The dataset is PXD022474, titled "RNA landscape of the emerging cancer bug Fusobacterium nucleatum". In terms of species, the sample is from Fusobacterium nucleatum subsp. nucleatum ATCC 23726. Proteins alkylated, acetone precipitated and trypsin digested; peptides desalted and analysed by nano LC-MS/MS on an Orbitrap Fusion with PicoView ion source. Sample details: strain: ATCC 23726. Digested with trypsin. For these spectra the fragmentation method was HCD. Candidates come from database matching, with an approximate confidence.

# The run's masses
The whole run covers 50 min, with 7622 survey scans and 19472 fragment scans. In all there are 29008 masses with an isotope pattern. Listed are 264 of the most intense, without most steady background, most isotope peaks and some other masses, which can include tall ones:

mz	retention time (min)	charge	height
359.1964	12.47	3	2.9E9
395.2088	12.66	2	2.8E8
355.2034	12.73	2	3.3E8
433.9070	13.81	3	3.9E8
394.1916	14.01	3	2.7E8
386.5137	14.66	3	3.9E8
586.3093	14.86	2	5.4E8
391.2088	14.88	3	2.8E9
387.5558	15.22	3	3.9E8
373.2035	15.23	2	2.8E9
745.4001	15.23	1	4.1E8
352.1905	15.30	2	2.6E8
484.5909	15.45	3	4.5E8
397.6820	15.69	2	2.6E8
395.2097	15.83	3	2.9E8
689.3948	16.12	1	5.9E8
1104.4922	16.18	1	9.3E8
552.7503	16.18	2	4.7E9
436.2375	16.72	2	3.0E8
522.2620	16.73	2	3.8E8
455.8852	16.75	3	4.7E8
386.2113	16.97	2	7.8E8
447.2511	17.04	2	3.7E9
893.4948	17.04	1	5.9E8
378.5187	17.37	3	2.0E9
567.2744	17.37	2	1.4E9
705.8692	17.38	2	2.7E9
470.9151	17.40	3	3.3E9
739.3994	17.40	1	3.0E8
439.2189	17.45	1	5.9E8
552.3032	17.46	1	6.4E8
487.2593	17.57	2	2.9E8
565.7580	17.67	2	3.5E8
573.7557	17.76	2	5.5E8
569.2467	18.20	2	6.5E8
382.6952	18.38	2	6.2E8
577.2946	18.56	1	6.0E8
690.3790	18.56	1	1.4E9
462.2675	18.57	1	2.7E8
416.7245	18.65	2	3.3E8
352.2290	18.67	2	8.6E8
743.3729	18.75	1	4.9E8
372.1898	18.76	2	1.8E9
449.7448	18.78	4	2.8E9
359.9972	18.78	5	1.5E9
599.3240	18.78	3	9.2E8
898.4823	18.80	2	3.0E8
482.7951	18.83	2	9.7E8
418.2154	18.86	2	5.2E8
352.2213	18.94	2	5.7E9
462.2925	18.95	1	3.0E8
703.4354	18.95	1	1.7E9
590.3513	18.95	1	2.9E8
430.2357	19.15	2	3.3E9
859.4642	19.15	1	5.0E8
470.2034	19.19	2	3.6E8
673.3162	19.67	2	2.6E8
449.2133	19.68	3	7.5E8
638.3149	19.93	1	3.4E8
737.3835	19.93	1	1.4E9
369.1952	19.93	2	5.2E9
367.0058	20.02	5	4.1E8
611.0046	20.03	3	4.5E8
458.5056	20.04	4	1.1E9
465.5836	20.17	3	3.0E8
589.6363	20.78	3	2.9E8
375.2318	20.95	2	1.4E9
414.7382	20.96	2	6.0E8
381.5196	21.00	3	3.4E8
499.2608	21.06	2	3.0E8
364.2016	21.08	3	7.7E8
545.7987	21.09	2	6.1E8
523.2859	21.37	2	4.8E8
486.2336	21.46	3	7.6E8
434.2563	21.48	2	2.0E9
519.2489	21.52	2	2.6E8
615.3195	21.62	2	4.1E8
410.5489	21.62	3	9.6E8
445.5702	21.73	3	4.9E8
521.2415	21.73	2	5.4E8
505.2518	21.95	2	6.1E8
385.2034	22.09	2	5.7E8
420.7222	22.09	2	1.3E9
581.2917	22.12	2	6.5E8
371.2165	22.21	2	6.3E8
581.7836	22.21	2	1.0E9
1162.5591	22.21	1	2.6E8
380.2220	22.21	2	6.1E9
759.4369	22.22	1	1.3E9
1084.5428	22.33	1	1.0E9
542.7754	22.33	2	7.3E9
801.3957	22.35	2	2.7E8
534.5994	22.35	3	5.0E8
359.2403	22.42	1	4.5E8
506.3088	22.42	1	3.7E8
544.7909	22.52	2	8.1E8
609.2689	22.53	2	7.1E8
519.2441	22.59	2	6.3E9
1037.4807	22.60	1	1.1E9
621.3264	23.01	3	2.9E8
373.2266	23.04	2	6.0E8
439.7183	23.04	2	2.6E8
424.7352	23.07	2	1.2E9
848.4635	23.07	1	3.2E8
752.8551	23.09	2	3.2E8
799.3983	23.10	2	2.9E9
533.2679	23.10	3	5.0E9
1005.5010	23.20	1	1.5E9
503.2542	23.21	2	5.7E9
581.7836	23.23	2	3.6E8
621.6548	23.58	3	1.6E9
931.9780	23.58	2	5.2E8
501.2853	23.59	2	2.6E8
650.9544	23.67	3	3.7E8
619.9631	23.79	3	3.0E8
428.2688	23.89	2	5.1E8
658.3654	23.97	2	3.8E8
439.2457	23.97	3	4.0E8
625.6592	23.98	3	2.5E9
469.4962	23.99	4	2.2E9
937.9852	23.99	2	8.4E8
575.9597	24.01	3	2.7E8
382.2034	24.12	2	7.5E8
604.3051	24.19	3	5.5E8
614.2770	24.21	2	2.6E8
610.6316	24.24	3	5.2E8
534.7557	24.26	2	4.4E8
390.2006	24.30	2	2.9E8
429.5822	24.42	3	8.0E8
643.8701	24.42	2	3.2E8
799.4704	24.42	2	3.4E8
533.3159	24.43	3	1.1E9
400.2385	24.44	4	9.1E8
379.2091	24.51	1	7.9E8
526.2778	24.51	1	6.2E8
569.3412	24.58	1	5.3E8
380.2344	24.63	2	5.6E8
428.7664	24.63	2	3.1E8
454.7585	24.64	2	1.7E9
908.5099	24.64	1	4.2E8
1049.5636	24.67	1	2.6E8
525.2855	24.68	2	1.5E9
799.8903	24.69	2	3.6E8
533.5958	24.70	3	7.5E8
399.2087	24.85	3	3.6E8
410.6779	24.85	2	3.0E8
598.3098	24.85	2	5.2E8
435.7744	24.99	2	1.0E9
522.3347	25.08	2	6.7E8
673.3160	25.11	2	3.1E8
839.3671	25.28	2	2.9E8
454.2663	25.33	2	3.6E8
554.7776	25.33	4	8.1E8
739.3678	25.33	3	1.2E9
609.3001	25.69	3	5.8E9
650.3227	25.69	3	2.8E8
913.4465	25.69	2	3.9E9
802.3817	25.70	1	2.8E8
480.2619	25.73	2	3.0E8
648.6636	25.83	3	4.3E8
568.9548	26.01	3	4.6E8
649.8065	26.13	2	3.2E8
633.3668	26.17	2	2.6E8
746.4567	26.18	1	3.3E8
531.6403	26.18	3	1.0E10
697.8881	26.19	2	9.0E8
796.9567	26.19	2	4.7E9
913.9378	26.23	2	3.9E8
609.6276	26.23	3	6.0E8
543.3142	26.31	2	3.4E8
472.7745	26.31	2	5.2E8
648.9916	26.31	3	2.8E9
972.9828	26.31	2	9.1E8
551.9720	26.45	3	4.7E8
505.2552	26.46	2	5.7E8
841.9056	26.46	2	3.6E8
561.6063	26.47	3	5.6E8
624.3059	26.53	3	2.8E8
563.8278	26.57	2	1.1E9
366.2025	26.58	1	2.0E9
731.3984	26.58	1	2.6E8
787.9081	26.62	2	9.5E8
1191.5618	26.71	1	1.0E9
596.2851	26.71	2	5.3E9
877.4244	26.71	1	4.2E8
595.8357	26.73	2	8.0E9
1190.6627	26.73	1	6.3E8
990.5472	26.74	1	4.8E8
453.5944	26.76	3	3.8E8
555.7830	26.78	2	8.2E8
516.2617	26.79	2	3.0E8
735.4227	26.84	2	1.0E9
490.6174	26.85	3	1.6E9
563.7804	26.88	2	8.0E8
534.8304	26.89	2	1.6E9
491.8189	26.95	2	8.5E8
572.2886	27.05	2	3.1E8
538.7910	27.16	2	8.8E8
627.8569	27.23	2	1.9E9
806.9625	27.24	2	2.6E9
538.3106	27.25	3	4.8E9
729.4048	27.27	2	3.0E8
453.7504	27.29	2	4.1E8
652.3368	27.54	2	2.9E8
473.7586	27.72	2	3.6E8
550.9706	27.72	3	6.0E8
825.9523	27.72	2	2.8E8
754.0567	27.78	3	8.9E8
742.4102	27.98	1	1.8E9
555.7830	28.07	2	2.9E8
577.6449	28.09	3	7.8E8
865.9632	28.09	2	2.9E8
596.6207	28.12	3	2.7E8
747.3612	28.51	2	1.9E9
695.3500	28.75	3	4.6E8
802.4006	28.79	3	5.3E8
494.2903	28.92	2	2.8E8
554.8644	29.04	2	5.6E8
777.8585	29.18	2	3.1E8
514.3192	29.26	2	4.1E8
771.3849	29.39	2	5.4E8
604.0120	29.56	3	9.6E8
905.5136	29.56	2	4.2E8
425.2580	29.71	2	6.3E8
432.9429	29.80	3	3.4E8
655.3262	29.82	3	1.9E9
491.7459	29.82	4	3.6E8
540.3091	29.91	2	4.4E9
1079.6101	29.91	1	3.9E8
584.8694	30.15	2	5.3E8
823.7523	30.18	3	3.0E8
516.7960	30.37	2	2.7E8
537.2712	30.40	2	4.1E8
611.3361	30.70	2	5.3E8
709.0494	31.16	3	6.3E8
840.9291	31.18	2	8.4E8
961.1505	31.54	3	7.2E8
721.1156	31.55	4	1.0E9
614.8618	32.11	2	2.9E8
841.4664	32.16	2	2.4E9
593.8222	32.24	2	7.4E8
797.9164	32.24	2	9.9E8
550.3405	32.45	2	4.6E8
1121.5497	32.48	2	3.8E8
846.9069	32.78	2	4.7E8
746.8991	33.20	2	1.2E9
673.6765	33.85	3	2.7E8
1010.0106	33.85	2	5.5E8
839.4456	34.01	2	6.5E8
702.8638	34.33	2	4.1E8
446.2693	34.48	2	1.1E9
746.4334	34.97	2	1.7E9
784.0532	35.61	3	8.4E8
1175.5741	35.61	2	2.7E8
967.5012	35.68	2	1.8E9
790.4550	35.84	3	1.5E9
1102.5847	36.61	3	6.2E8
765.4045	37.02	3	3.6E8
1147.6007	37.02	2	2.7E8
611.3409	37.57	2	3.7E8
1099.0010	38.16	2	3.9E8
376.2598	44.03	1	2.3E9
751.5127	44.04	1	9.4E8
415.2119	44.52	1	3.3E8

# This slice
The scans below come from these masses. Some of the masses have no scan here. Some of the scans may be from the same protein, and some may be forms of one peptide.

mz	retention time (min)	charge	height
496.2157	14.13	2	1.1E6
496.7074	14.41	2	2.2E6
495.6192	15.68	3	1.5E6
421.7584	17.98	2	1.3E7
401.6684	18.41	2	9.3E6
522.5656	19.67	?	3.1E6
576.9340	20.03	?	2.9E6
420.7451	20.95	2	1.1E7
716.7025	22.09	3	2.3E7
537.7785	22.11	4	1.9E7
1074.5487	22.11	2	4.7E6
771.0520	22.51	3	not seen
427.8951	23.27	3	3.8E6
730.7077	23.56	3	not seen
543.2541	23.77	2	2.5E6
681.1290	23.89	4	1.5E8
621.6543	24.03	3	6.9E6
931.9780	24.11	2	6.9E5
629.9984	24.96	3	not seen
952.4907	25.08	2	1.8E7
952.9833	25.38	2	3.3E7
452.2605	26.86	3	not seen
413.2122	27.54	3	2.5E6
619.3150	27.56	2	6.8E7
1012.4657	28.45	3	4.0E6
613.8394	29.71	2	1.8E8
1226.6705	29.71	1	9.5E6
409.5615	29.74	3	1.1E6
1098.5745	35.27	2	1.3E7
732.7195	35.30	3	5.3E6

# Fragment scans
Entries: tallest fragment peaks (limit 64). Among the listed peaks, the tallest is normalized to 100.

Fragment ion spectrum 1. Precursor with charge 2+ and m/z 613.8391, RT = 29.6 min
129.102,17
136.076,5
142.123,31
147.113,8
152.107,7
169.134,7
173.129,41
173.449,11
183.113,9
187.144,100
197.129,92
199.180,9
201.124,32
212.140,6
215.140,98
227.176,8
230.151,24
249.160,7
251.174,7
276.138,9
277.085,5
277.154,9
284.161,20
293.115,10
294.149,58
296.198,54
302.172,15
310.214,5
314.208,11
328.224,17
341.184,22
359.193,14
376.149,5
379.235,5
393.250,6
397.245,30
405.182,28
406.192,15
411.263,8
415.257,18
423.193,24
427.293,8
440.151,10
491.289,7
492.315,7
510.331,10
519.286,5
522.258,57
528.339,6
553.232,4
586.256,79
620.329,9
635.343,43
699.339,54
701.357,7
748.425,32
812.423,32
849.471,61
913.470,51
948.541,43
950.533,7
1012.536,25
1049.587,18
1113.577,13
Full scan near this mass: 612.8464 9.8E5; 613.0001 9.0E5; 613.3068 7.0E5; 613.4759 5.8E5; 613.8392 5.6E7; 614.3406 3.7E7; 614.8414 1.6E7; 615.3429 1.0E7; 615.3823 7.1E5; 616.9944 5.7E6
Best hit: ITVTLIYEM[+15.9949]K (99%)
Ions assigned:
- 187.144: a2
- 215.140: b2
- 197.129: b2-H2O
- 586.256: y4
- 849.471: y7-CH4SO
- 294.149: y2
- 522.258: y4-CH4SO
- 296.198: b3-H2O
- 699.339: y5
- 913.470: y7
- 635.343: y5-CH4SO
- 948.541: y8-CH4SO
- 173.129: int. TV-CO
- 812.423: y6
- 201.124: int. TV
- 748.425: y6-CH4SO
- 397.245: b4-H2O
- 405.182: y3-H2O
- 1012.536: y8
- 230.151: y2-CH4SO
- 423.193: y3
- 284.161: int. TVT-H2O
- 1049.587: y9-CH4SO
- 415.257: b4
- 328.224: int. TLI
- 129.102: y1-H2O
- 302.172: int. TVT
- 359.193: y3-CH4SO
- 1113.577: y9
- 314.208: b3
- 510.331: b5-H2O
- 293.115: int. YE
- 440.151: int. YEM[+15.9949]
- 277.154: int. IY
- 183.113: int. TV-H2O
- 276.138: y2-H2O
- 199.180: int. LI-CO
- 427.293: int. VTLI
- 227.176: int. LI
- 147.113: y1
- 491.289: int. TLIY
- 249.160: int. IY-CO
- 528.339: b5
- 310.214: int. TLI-H2O
- 519.286: int. LIYE
- 277.085: int. EM[+15.9949]
- 136.076: immonium Y
- 553.232: int. IYEM[+15.9949]

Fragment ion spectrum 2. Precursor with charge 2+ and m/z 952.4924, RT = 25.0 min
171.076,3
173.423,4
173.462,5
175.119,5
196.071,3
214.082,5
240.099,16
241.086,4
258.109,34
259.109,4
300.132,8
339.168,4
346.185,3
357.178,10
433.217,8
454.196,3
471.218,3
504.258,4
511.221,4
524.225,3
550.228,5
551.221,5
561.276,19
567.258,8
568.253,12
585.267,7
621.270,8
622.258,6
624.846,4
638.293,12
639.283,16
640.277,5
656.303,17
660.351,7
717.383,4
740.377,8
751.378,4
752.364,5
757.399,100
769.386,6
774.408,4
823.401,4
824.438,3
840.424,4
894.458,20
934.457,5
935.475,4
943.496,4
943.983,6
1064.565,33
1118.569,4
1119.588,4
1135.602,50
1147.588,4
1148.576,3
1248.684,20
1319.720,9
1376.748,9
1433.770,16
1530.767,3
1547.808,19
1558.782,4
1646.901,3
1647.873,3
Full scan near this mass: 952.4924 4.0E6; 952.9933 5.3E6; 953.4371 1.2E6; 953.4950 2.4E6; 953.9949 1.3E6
Best hit: unknown

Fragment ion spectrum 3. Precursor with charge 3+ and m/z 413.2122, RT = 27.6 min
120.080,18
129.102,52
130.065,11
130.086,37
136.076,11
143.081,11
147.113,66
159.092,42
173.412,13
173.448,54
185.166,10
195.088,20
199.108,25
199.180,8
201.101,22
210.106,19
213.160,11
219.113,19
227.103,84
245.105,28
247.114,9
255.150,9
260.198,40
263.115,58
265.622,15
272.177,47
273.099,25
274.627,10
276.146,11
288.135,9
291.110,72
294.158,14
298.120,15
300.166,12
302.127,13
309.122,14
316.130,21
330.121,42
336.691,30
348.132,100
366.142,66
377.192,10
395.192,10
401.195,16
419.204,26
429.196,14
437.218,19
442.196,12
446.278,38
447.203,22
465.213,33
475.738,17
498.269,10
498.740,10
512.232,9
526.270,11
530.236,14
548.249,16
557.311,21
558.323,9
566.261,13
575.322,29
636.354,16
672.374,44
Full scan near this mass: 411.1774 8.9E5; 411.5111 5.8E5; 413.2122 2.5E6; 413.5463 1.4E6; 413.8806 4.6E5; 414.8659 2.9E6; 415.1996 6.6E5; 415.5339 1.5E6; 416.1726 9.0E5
Best hit: [+42.0106]-EHGVTPEWIK (85%)
Ions assigned:
- 348.132: b3-H2O
- 227.103: int. PE
- 291.110: b2-H2O
- 147.113: y1
- 366.142: b3
- 129.102: y1-H2O
- 672.374: y5
- 159.092: immonium W
- 260.198: y2
- 446.278: y3
- 130.086: y1-NH3
- 465.213: b4
- 336.691: y5++
- 575.322: y4
- 199.108: int. TP
- 447.203: b4-H2O
- 316.130: int. EW
- 557.311: y4-H2O
- 195.088: int. HG
- 437.218: a4
- 548.249: b5-H2O
- 298.120: int. EW-H2O
- 294.158: int. HGV
- 309.122: b2
- 566.261: b5
- 526.270: int. PEWI
- 274.627: b5-H2O++
- 288.135: int. EW-CO

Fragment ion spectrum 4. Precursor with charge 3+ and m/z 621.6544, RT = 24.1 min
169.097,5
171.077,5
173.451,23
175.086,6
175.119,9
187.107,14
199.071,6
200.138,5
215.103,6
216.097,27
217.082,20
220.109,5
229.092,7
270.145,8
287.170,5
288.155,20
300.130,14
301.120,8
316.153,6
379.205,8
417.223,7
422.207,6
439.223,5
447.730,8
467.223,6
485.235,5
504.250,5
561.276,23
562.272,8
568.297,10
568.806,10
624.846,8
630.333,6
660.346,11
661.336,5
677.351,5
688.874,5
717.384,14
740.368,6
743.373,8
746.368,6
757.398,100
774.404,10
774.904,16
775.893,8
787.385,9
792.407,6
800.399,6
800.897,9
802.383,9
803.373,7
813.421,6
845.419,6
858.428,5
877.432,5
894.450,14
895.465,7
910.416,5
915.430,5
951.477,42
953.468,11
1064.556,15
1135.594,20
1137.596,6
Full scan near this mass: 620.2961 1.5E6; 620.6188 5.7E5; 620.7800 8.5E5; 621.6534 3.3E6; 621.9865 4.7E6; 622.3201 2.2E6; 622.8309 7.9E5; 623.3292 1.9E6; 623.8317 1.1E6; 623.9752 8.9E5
Best hit: TNVN[+0.9840]GGAIALGHPVGASGNR (65%); alternatively TN[+0.9840]VNGGAIALGHPVGASGNR (35%)
Ions assigned, assuming the first:
- 757.398: y8
- 951.477: y10
- 216.097: b2
- 561.276: y6
- 1135.594: y12
- 774.904: y17++
- 1064.556: y11
- 894.450: y9
- 187.107: int. VN[+0.9840]-CO
- 717.384: y16++
- 660.346: y7
- 568.297: y12++
- 175.119: y1
- 379.205: y8++
- 447.730: y9++
- 624.846: y13++
- 895.465: b10-NH3
- 199.071: b2-NH3
- 740.368: y8-NH3
- 215.103: int. VN[+0.9840]
- 504.250: y5
- 688.874: y15++
- 439.223: y9-NH3++
- 287.170: a3
- 877.432: y9-NH3

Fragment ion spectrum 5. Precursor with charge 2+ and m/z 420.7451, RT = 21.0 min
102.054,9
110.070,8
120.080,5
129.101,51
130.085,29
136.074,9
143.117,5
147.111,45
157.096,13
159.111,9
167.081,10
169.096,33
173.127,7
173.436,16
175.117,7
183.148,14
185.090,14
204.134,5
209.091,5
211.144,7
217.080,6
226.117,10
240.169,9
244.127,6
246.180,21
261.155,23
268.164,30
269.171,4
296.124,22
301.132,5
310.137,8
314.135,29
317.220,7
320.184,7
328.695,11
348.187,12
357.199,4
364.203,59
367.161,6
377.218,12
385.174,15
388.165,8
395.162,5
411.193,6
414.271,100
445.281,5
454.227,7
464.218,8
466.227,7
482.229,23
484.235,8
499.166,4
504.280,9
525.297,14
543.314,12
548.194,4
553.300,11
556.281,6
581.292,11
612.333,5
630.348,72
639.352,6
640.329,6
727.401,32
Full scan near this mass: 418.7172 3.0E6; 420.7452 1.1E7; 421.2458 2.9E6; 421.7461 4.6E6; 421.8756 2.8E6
Best hit: LPSEPAVK (99%)
Ions assigned:
- 414.271: y4
- 630.348: y6
- 364.203: y7++
- 129.101: y1-H2O
- 147.111: y1
- 169.096: int. PA
- 727.401: y7
- 268.164: int. PAV
- 130.085: y1-NH3
- 314.135: int. PSE
- 296.124: int. PSE-H2O
- 246.180: y2
- 385.174: int. SEPA
- 185.090: int. PS
- 183.148: a2
- 525.297: y5-H2O
- 157.096: int. PS-CO
- 543.314: y5
- 581.292: int. PSEPAV
- 167.081: int. PS-H2O
- 102.054: immonium E
- 211.144: b2
- 317.220: y3
- 217.080: int. SE
- 612.333: y6-H2O

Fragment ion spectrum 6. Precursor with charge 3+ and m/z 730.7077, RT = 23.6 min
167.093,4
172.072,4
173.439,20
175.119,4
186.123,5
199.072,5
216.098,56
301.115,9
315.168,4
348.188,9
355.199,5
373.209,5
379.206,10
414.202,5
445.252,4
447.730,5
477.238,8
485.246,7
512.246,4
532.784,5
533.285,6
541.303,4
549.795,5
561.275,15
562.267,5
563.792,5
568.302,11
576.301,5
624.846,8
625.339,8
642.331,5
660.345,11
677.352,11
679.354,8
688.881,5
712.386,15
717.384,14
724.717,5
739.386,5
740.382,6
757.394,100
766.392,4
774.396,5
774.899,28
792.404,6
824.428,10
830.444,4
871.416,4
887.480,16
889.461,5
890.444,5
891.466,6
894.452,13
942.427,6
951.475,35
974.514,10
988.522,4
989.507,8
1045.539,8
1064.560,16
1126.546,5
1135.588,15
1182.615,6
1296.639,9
Best hit: [+43.0058]-ERTNVNGGAIALGHPVGASGNR (70%)
Ions assigned:
- 757.394: y8
- 216.098: int. TN
- 951.475: y10
- 1064.560: y11
- 1135.588: y12
- 561.275: y6
- 717.384: y16++
- 894.452: y9
- 568.302: y12++
- 660.345: y7
- 379.206: y8++
- 624.846: y13++
- 942.427: b9
- 533.285: y11++ M+1
- 774.396: y17++
- 532.784: y11++
- 688.881: y15++
- 563.792: b11++
- 1126.546: b11
- 447.730: y9++
- 724.717: parent-H2O+++
- 739.386: y8-H2O
- 642.331: y7-H2O
- 315.168: int. TNV
- 175.119: y1
- 871.416: b8
- 172.072: int. NG

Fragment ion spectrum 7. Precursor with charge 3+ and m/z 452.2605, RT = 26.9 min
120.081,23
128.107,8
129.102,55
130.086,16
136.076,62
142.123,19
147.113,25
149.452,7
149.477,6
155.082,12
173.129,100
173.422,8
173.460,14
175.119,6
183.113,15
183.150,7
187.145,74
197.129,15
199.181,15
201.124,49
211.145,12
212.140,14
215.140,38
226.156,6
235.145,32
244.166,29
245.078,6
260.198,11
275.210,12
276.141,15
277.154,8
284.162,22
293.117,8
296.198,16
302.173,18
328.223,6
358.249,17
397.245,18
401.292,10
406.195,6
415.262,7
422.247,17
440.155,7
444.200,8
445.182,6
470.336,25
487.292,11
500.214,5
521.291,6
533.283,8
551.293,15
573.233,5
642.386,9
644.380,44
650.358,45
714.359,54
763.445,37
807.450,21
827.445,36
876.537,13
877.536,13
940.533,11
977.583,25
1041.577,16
Relative to scan 1, this peptide measures about 128.10 Da heavier. The peaks in common include scan 1's b2, b4 and y1. Moved by the same mass: that scan's y2 to 422.247 (y3 here), y3 to 551.293 (y4 here), y4 to 714.359 (y5 here), y5 to 827.445 (y6 here), y6 to 940.533 (y7 here).
Best hit: ITVTLIYEM[+15.9949]KK (99%)
Ions assigned:
- 187.145: a2
- 136.076: immonium Y
- 129.102: y1-H2O
- 714.359: y5
- 650.358: y5-CH4SO
- 215.140: b2
- 763.445: y6-CH4SO
- 827.445: y6
- 977.583: y8-CH4SO
- 147.113: y1
- 284.162: int. TVT-H2O
- 397.245: b4-H2O
- 302.173: int. TVT
- 358.249: y3-CH4SO
- 422.247: y3
- 296.198: b3-H2O
- 1041.577: y8
- 130.086: y1-NH3
- 197.129: b2-H2O
- 551.293: y4
- 275.210: y2
- 940.533: y7
- 487.292: y4-CH4SO
- 533.283: y4-H2O
- 440.155: int. YEM[+15.9949]
- 415.262: b4
- 521.291: y8++

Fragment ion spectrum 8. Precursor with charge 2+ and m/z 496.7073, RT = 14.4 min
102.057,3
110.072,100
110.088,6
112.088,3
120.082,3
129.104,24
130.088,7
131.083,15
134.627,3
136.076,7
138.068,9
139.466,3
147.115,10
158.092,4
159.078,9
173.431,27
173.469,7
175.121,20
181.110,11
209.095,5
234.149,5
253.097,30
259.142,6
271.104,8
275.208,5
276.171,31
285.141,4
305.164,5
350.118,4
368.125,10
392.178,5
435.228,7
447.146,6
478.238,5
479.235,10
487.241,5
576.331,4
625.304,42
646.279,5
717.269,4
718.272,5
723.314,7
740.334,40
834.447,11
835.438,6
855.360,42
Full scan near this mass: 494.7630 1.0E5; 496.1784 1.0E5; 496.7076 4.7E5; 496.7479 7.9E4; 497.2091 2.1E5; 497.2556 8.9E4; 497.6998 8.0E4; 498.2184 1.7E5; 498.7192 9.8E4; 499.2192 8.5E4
Best hit: HDN[+0.9840]GYETR (99%)
Ions assigned:
- 110.072: immonium H
- 855.360: y7
- 625.304: y5
- 740.334: y6
- 276.171: y2
- 253.097: b2
- 175.121: y1
- 368.125: b3
- 136.076: immonium Y
- 259.142: y2-NH3
- 350.118: b3-H2O
- 158.092: y1-NH3
- 102.057: immonium E
- 112.088: immonium R-NH3

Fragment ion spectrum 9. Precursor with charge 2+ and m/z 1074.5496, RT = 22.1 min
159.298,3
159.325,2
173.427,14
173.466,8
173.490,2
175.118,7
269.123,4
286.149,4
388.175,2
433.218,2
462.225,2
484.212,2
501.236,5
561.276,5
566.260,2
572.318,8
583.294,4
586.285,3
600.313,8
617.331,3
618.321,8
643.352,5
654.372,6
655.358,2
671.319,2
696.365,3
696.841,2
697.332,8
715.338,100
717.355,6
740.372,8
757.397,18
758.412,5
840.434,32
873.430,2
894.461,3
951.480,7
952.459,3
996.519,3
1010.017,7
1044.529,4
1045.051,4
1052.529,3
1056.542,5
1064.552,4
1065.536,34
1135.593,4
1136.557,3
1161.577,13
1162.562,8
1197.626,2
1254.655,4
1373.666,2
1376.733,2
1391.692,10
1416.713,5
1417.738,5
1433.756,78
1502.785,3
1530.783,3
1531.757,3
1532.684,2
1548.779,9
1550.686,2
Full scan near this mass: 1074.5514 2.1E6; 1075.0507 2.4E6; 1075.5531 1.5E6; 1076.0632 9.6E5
Best hit: ERTNVN[+0.9840]GGAIALGHPVGASGNR (99%)
Ions assigned:
- 715.338: b6
- 1433.756: y16
- 1065.536: parent-H2O++
- 757.397: y8
- 1391.692: b14
- 1548.779: y17
- 572.318: a5
- 600.313: b5
- 697.332: b6-H2O
- 740.372: y8-NH3
- 1010.017: y21++
- 951.480: y10
- 175.118: y1
- 561.276: y6
- 501.236: b4
- 1416.713: y16-NH3
- 1254.655: b13
- 1064.552: y11
- 269.123: b2-NH3
- 1135.593: y12
- 583.294: b5-NH3
- 286.149: b2
- 696.365: b14++
- 1531.757: y17-NH3
- 894.461: y9
- 1530.783: y17-H2O
- 1373.666: b14-H2O
- 1197.626: b12
- 1376.733: y15
- 433.218: y4
- 484.212: b4-NH3

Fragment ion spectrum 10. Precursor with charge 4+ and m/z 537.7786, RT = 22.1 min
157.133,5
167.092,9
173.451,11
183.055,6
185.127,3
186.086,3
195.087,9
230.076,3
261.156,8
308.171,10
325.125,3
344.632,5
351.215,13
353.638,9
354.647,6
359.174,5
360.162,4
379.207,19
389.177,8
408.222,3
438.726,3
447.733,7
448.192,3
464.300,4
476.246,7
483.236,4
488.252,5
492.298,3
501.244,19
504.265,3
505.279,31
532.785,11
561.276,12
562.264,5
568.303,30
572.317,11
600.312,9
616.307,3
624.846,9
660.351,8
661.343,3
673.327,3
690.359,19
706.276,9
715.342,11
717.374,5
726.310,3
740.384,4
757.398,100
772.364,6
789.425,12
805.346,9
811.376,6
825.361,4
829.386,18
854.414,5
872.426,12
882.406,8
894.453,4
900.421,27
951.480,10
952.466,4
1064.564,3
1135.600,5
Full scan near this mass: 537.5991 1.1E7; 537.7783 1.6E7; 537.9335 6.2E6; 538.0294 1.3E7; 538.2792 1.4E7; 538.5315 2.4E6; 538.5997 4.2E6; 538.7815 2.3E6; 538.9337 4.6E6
The same neutral mass as scan 9, at another charge and at about the same time. Recurring here: that scan's b5, b6, y6, y8, y9, y10, y11 and y12.
Best hit: ERTNVN[+0.9840]GGAIALGHPVGASGNR (99%)
Ions assigned:
- 757.398: y8
- 568.303: y12++
- 900.421: b9
- 501.244: b4
- 379.207: y8++
- 829.386: b8
- 561.276: y6
- 872.426: a9
- 572.317: a5
- 715.342: b6
- 532.785: y11++
- 951.480: y10
- 308.171: int. LGH
- 600.312: b5
- 195.087: int. GH
- 167.092: int. GH-CO
- 624.846: y13++
- 882.406: b9-H2O
- 660.351: y7
- 447.733: y9++
- 476.246: y10++
- 811.376: b8-H2O
- 772.364: b7
- 1135.600: y12
- 483.236: b4-H2O
- 894.453: y9
- 438.726: y9-H2O++
- 1064.564: y11
- 186.086: int. GGA
- 230.076: int. N[+0.9840]GG

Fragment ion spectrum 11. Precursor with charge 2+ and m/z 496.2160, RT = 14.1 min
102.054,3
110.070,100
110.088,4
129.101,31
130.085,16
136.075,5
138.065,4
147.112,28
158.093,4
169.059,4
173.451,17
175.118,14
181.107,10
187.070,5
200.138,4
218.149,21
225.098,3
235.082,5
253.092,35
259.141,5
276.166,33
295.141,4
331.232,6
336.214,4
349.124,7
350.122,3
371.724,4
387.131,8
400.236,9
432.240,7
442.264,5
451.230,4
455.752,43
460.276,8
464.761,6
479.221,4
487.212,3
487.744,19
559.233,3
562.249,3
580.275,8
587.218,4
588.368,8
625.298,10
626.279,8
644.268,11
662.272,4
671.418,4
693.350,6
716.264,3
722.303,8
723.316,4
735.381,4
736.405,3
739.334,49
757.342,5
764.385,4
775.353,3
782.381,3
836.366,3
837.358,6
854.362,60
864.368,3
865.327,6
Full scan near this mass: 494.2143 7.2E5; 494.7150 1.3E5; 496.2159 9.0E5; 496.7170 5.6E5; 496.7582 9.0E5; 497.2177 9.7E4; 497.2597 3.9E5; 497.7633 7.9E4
Compared with scan 8, this peptide measures about 0.98 Da lighter. The peaks in common include that scan's b2, y1, y2 and y5. Moved by the same mass: that scan's y7 to 854.362.
Best hit: HDNGYETR (99%)
Ions assigned:
- 110.070: immonium H
- 854.362: y7
- 739.334: y6
- 253.092: b2
- 276.166: y2
- 175.118: y1
- 625.298: y5
- 722.303: y6-NH3
- 349.124: b3-H2O
- 136.075: immonium Y
- 259.141: y2-NH3
- 235.082: b2-H2O
- 158.093: y1-NH3
- 587.218: b5
- 102.054: immonium E
- 350.122: b6-NH3++
- 487.212: parent-H2O++
- 716.264: b6
- 225.098: a2

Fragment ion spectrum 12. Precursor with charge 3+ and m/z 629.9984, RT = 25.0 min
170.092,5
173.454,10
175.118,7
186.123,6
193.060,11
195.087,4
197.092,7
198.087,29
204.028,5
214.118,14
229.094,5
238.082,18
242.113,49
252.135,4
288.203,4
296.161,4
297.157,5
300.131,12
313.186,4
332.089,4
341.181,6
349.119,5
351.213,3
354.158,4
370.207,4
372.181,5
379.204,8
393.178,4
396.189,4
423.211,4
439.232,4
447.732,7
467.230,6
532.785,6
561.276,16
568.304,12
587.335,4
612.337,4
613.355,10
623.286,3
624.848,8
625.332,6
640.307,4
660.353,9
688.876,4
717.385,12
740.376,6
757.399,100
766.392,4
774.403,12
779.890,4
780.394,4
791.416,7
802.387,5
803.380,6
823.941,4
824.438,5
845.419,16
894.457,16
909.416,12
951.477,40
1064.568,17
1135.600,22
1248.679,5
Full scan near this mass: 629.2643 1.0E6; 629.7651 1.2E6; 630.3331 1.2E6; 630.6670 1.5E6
Against scan 9, the neutral mass is about 260.11 Da lighter. Shared peaks include scan 9's y1, y6, y8, y9, y10, y11 and y12.
Best hit: [+26.0157]-TNVNGGAIALGHPVGASGNR (75%)
Ions assigned:
- 757.399: y8
- 242.113: b2
- 951.477: y10
- 1135.600: y12
- 1064.568: y11
- 894.457: y9
- 561.276: y6
- 214.118: a2
- 300.131: int. NGGA
- 568.304: y12++
- 774.403: y17++
- 717.385: y16++
- 660.353: y7
- 624.848: y13++
- 379.204: y8++
- 447.732: y9++
- 175.118: y1
- 791.416: b18-H2O++
- 467.230: y10-H2O++
- 341.181: b3
- 532.785: y11++
- 740.376: y8-NH3
- 824.438: b9
- 1248.679: y13
- 229.094: int. NGG
- 640.307: b7
- 688.876: y15++
- 823.941: y18++
- 313.186: a3
- 195.087: int. GH
- 623.286: b7-NH3

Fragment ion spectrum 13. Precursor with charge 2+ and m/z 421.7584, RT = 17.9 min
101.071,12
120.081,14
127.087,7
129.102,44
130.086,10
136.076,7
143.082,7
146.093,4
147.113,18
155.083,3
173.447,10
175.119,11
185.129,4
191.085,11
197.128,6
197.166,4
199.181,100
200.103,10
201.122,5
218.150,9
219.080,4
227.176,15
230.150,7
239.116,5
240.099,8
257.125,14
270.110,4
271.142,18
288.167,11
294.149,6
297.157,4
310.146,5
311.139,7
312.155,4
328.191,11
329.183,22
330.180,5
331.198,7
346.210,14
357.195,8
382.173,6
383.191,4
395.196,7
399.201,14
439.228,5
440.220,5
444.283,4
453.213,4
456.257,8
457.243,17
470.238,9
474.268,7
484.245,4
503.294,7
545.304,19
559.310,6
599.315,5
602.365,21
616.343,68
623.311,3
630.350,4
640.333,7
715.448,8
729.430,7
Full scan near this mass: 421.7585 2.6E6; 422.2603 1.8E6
Best hit: LIAAQQAK (99%)
Ions assigned:
- 199.181: a2
- 616.343: y6
- 129.102: y1-H2O
- 329.183: y3-NH3
- 545.304: y5
- 271.142: int. AAQ
- 147.113: y1
- 457.243: y4-NH3
- 227.176: b2
- 399.201: int. AAQQ
- 257.125: int. QQ
- 346.210: y3
- 101.071: immonium Q
- 200.103: int. AQ
- 130.086: y1-NH3
- 218.150: y2
- 456.257: y4-H2O
- 143.082: int. AA
- 729.430: y7
- 474.268: y4
- 201.122: y2-NH3
- 599.315: y6-NH3
- 185.129: int. IA

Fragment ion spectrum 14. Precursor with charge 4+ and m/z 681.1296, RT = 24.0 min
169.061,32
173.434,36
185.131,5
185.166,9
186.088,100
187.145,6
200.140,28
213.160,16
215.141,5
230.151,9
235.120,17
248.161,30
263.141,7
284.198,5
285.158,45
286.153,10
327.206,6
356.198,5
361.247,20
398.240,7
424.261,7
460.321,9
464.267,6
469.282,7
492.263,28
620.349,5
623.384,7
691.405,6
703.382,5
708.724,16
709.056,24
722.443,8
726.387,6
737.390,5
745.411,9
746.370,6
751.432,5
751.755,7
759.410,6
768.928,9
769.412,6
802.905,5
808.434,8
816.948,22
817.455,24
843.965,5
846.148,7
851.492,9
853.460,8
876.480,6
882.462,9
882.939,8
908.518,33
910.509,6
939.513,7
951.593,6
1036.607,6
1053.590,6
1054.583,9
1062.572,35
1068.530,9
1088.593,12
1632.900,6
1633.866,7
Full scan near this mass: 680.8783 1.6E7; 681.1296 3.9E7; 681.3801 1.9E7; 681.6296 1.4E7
Best hit: unidentified
Some peaks fit a peptide that may have been co-isolated: GQVLAKPGSIHPHTNFKGEVYVLTK, charge 4, m/z 680.88; its peaks: b2 186.088, y2 248.161, b3 285.158, y3 361.247, b4 398.240, y6 722.443, y7 851.492, y9 1036.607

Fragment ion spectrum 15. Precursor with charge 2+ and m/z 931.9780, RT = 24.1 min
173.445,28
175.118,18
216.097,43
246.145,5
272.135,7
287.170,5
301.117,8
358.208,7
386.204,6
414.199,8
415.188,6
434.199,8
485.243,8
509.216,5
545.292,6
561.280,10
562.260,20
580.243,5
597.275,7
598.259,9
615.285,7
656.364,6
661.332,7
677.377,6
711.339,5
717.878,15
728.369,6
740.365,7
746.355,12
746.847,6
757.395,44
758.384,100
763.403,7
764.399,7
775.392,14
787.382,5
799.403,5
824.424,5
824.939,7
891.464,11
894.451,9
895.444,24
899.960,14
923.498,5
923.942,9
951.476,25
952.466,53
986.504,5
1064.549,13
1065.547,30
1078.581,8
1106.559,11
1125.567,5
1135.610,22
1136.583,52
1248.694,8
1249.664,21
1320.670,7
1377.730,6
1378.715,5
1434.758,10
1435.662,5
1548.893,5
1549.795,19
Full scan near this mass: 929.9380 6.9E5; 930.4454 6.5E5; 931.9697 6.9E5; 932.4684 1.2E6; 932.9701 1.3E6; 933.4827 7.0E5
Best hit: TNVNGGAIALGHPVGASGN[+0.9840]R (95%)
Ions assigned:
- 758.384: y8
- 952.466: y10
- 1136.583: y12
- 216.097: b2
- 1065.547: y11
- 951.476: b11-NH3
- 895.444: y9
- 1249.664: y13
- 562.260: y6
- 175.118: y1
- 717.878: y16++
- 1434.758: y16
- 434.199: y4
- 272.135: y2-H2O
- 661.332: y7
- 740.365: y8-H2O
- 1377.730: y15
- 287.170: a3
- 824.424: y18++

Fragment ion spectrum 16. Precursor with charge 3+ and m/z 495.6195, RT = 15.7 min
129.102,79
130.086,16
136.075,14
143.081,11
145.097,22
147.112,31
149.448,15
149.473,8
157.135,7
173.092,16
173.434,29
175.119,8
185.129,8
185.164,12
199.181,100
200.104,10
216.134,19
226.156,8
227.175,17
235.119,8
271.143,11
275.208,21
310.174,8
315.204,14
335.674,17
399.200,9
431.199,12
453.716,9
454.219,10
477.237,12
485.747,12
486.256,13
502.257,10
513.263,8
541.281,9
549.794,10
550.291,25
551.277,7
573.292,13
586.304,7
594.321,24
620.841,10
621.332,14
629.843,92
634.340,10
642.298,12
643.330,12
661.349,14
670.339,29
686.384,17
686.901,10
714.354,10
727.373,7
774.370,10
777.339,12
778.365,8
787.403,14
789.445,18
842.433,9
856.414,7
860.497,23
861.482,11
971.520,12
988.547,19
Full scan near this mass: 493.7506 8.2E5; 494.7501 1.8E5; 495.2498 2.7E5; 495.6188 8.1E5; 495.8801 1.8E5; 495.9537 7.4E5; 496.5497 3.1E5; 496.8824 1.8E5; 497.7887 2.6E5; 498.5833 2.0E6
Compared with scan 13, the neutral mass is about 642.33 Da heavier. Shared peaks include that scan's b2 and y1. Moved by the same mass: that scan's y2 to 860.497 (y7 here), y3 to 988.547 (y8 here).
Best hit: LIAAQQAKEEQKK (99%)
Ions assigned:
- 199.181: a2
- 629.843: y11++
- 129.102: y1-H2O
- 147.112: y1
- 550.291: y9-NH3++
- 594.321: y10++
- 860.497: y7
- 275.208: y2
- 988.547: y8
- 789.445: y6
- 227.175: b2
- 686.384: y12++
- 130.086: y1-NH3
- 621.332: y11-NH3++
- 661.349: y5
- 486.256: y8-NH3++
- 643.330: y5-H2O
- 971.520: y8-NH3
- 143.081: int. AA
- 549.794: y9-H2O++
- 620.841: y11-H2O++
- 200.104: int. AQ
- 399.200: int. AAQQ
- 185.129: int. IA
- 157.135: int. IA-CO

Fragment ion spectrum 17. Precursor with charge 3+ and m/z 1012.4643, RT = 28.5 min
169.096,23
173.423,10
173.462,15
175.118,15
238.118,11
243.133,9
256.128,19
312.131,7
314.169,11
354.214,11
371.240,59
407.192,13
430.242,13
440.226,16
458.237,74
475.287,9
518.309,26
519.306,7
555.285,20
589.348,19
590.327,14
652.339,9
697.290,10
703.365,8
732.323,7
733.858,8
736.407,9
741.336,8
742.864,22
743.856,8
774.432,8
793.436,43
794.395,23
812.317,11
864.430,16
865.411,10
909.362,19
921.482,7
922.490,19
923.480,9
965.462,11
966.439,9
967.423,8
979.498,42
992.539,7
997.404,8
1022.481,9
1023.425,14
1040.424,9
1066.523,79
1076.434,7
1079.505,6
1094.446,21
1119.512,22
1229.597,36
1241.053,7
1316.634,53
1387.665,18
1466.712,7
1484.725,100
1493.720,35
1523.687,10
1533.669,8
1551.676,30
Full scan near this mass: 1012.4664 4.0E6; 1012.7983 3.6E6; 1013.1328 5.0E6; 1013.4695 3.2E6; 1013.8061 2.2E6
Best hit: KGGGSAPPPDTGGGDDGGAPASYSGEGFAFPVR (99%)
Ions assigned:
- 1484.725: y14
- 1066.523: y10
- 458.237: b6
- 371.240: y3
- 1316.634: y12
- 793.436: y7
- 979.498: y9
- 1229.597: y11
- 1551.676: b19
- 518.309: y4
- 169.096: b2-NH3
- 1119.512: b14-NH3
- 742.864: y14++
- 555.285: b7
- 256.128: int. SAP
- 589.348: y5
- 922.490: y8
- 1387.665: y13
- 864.430: b10
- 440.226: b6-H2O
- 175.118: y1
- 430.242: a6
- 407.192: int. PPPD
- 238.118: int. SAP-H2O
- 965.462: b11
- 354.214: y3-NH3
- 1022.481: b12
- 652.339: b8
- 736.407: y6
- 733.858: y14-H2O++
- 1533.669: b19-H2O
- 1466.712: y14-H2O
- 1241.053: y26++
- 1079.505: b13

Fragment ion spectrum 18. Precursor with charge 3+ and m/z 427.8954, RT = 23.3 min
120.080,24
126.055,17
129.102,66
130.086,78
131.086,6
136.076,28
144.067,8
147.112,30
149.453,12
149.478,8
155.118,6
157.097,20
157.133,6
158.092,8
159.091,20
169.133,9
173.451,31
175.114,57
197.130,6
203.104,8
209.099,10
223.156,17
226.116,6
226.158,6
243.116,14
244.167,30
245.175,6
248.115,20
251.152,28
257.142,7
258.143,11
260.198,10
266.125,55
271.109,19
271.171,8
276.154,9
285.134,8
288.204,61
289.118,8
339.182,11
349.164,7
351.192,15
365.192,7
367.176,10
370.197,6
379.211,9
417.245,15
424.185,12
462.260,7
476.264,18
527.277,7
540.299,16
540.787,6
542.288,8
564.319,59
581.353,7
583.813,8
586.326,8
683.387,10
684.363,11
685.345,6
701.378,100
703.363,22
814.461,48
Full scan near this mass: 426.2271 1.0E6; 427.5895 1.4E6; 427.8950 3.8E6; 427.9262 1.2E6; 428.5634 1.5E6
Best hit: TTGAHLHFEIR (99%)
Ions assigned:
- 701.378: y5
- 288.204: y2
- 564.319: y4
- 266.125: int. GAH
- 814.461: y6
- 120.080: immonium F
- 476.264: y7++
- 540.299: y9++
- 417.245: y3
- 351.192: y5++
- 367.176: int. TGAH
- 379.211: int. GAHL
- 158.092: y1-NH3
- 203.104: b2

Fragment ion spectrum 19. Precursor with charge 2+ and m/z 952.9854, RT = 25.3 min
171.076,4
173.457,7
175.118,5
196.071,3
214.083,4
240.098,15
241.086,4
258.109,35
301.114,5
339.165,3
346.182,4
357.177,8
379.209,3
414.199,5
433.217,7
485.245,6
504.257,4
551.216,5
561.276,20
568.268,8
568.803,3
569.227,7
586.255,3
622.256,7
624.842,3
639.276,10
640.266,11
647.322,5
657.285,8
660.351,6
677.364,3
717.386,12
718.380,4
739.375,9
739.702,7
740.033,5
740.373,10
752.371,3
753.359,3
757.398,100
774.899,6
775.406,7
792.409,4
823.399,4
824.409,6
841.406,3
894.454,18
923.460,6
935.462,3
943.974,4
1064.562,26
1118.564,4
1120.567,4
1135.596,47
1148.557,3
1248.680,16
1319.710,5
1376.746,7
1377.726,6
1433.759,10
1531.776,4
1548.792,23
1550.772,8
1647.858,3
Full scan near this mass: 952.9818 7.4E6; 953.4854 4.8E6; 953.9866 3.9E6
Compared with scan 9, this peptide measures about 243.13 Da lighter. The peaks in common include that scan's y4, y6, y8, y9, y11, y12, y15 and y16.
Best hit: [+43.0058]-TNVNGGAIALGHPVGASGNR (55%)
Ions assigned:
- 757.398: y8
- 1135.596: y12
- 1064.562: y11
- 561.276: y6
- 894.454: y9
- 1248.680: y13
- 717.386: y16++
- 640.266: b7-NH3
- 639.276: b7-H2O
- 740.373: y8-NH3
- 1433.759: y16
- 739.375: y8-H2O
- 657.285: b7
- 433.217: y4
- 1376.746: y15
- 569.227: b6-NH3
- 660.351: y7
- 1319.710: y14
- 175.118: y1
- 504.257: y5
- 823.399: b9-H2O
- 346.182: y3
- 943.974: parent-H2O++
- 1118.564: y12-NH3
- 586.255: b6
- 379.209: int. ALGH
- 624.842: y13++
- 753.359: b8-NH3
- 841.406: b9
- 752.371: b8-H2O

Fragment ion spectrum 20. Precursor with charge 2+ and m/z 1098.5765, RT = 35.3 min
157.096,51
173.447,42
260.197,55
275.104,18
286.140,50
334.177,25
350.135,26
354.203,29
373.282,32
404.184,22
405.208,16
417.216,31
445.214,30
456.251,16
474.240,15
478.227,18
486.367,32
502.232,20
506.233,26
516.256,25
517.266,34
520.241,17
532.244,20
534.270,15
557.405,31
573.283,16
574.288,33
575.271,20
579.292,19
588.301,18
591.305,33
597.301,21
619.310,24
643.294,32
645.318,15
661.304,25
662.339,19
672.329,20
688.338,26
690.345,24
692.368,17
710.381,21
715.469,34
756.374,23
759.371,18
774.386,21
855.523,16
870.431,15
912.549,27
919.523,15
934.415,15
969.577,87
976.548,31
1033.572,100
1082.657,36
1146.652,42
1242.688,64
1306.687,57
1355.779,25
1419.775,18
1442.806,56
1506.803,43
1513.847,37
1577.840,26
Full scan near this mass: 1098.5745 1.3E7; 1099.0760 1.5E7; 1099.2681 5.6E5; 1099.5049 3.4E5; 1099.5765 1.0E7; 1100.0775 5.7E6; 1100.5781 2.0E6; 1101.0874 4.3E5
Best hit: GVEYGLASLC[+57.0215]IGGGM[+15.9949]GTALILK (99%)
Ions assigned:
- 1033.572: y11
- 969.577: y11-CH4SO
- 1242.688: y13-CH4SO
- 1306.687: y13
- 1442.806: y15-CH4SO
- 260.197: y2
- 157.096: b2
- 286.140: b3
- 1506.803: y15
- 1146.652: y12
- 1513.847: y16-CH4SO
- 1082.657: y12-CH4SO
- 715.469: y7
- 373.282: y3
- 486.367: y4
- 976.548: y10
- 557.405: y5
- 912.549: y10-CH4SO
- 506.233: b5
- 350.135: int. EYG
- 1577.840: y16
- 1355.779: y14-CH4SO
- 334.177: int. YGL
- 690.345: b7
- 619.310: b6
- 710.381: y14++
- 672.329: b7-H2O
- 1419.775: y14
- 759.371: b8-H2O
- 478.227: a5
- 919.523: y9
- 474.240: int. SLC[+57.0215]I

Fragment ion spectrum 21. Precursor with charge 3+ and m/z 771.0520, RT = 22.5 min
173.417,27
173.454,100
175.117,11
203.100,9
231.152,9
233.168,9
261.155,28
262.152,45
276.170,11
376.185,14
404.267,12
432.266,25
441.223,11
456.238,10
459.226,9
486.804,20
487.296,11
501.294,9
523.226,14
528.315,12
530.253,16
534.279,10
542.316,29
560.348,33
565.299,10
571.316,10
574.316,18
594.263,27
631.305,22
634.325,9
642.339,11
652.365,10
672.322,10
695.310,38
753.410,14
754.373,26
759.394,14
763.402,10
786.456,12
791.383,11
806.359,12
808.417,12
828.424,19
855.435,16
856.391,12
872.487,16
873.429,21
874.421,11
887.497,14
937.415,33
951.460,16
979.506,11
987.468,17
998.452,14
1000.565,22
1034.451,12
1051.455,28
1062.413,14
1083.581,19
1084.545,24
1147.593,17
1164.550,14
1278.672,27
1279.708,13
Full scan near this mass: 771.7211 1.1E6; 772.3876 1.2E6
Best hit: KFGVKPETIM[+15.9949]INNQTAM[+15.9949]DNK (99%)
Ions assigned:
- 695.310: y6
- 937.415: y8
- 560.348: b5
- 261.155: y2
- 1051.455: y9
- 594.263: y5
- 432.266: b4
- 631.305: y6-CH4SO
- 1000.565: b9
- 574.316: b10++
- 887.497: b8
- 523.226: y4
- 1164.550: y10
- 376.185: y3
- 786.456: b7
- 404.267: a4
- 276.170: b2
- 565.299: b10-H2O++
- 459.226: y4-CH4SO

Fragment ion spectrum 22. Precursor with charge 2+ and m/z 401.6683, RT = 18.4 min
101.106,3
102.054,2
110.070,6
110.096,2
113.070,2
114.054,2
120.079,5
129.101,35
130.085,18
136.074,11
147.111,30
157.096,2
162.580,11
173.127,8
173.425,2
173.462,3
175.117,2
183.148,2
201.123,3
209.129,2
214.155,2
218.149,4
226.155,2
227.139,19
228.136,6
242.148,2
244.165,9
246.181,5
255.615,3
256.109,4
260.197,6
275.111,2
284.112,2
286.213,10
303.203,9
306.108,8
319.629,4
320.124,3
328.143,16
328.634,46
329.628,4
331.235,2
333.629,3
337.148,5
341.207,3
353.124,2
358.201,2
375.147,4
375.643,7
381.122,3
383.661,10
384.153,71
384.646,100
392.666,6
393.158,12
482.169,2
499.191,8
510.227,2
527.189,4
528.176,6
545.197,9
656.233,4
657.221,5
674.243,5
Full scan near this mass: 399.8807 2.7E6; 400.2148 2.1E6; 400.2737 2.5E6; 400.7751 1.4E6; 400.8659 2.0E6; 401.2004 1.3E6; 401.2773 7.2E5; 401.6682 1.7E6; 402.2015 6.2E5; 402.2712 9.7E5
Best hit: not identified

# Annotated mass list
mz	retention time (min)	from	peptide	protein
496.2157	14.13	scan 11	HDNGYETR	Peptidase, M23 family (D5RBI0)
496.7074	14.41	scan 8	HDN[+0.9840]GYETR	Peptidase, M23 family (D5RBI0)
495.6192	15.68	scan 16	LIAAQQAKEEQKK	Peptidase, M23 family (D5RBI0)
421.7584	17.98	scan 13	LIAAQQAK	Peptidase, M23 family (D5RBI0)
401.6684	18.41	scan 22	not assigned	-
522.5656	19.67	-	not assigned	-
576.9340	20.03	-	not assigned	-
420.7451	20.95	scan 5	LPSEPAVK	Na+/H+ antiporter family protein (D5RCR7)
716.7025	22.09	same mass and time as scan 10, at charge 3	ERTNVN[+0.9840]GGAIALGHPVGASGNR	atoB
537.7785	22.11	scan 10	ERTNVN[+0.9840]GGAIALGHPVGASGNR	atoB
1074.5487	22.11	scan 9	ERTNVN[+0.9840]GGAIALGHPVGASGNR	atoB
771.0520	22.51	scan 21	KFGVKPETIM[+15.9949]INNQTAM[+15.9949]DNK	Peptidase, M23 family (D5RBI0)
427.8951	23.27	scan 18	TTGAHLHFEIR	Peptidase, M23 family (D5RBI0)
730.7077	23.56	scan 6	[+43.0058]-ERTNVNGGAIALGHPVGASGNR (uncertain)	atoB, if the peptide is right
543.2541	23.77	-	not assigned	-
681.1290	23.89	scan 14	not assigned	-
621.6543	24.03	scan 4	TNVN[+0.9840]GGAIALGHPVGASGNR (site uncertain)	atoB
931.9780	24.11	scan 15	TNVNGGAIALGHPVGASGN[+0.9840]R	atoB
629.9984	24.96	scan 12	[+26.0157]-TNVNGGAIALGHPVGASGNR (uncertain)	atoB, if the peptide is right
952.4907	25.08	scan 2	not assigned	-
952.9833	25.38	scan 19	[+43.0058]-TNVNGGAIALGHPVGASGNR (uncertain)	atoB, if the peptide is right
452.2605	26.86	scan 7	ITVTLIYEM[+15.9949]KK	atoB
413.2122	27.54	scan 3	[+42.0106]-EHGVTPEWIK	atoB
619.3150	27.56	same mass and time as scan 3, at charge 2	[+42.0106]-EHGVTPEWIK	atoB
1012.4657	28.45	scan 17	KGGGSAPPPDTGGGDDGGAPASYSGEGFAFPVR	Peptidase, M23 family (D5RBI0)
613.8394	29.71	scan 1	ITVTLIYEM[+15.9949]K	atoB
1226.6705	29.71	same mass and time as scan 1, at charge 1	ITVTLIYEM[+15.9949]K	atoB
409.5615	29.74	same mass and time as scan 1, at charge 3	ITVTLIYEM[+15.9949]K	atoB
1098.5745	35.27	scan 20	GVEYGLASLC[+57.0215]IGGGM[+15.9949]GTALILK	atoB
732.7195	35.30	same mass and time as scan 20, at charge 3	GVEYGLASLC[+57.0215]IGGGM[+15.9949]GTALILK	atoB

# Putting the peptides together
- Scans 1, 3, 4, 7, 9, 10, 15 and 20: 6 peptides of Acetyl-CoA C-acetyltransferase (atoB, D5RE94). These scans cover residues 334-376 and 378-399 of its 402 residues. Scans 6, 12 and 19 may belong here too.
- Scans 8, 11, 13, 16, 17, 18 and 21: 6 peptides of Peptidase, M23 family (HMPREF0397_0565, D5RBI0). These scans cover residues 107-126, 199-211, 221-253, 312-319 and 349-359 of its 372 residues.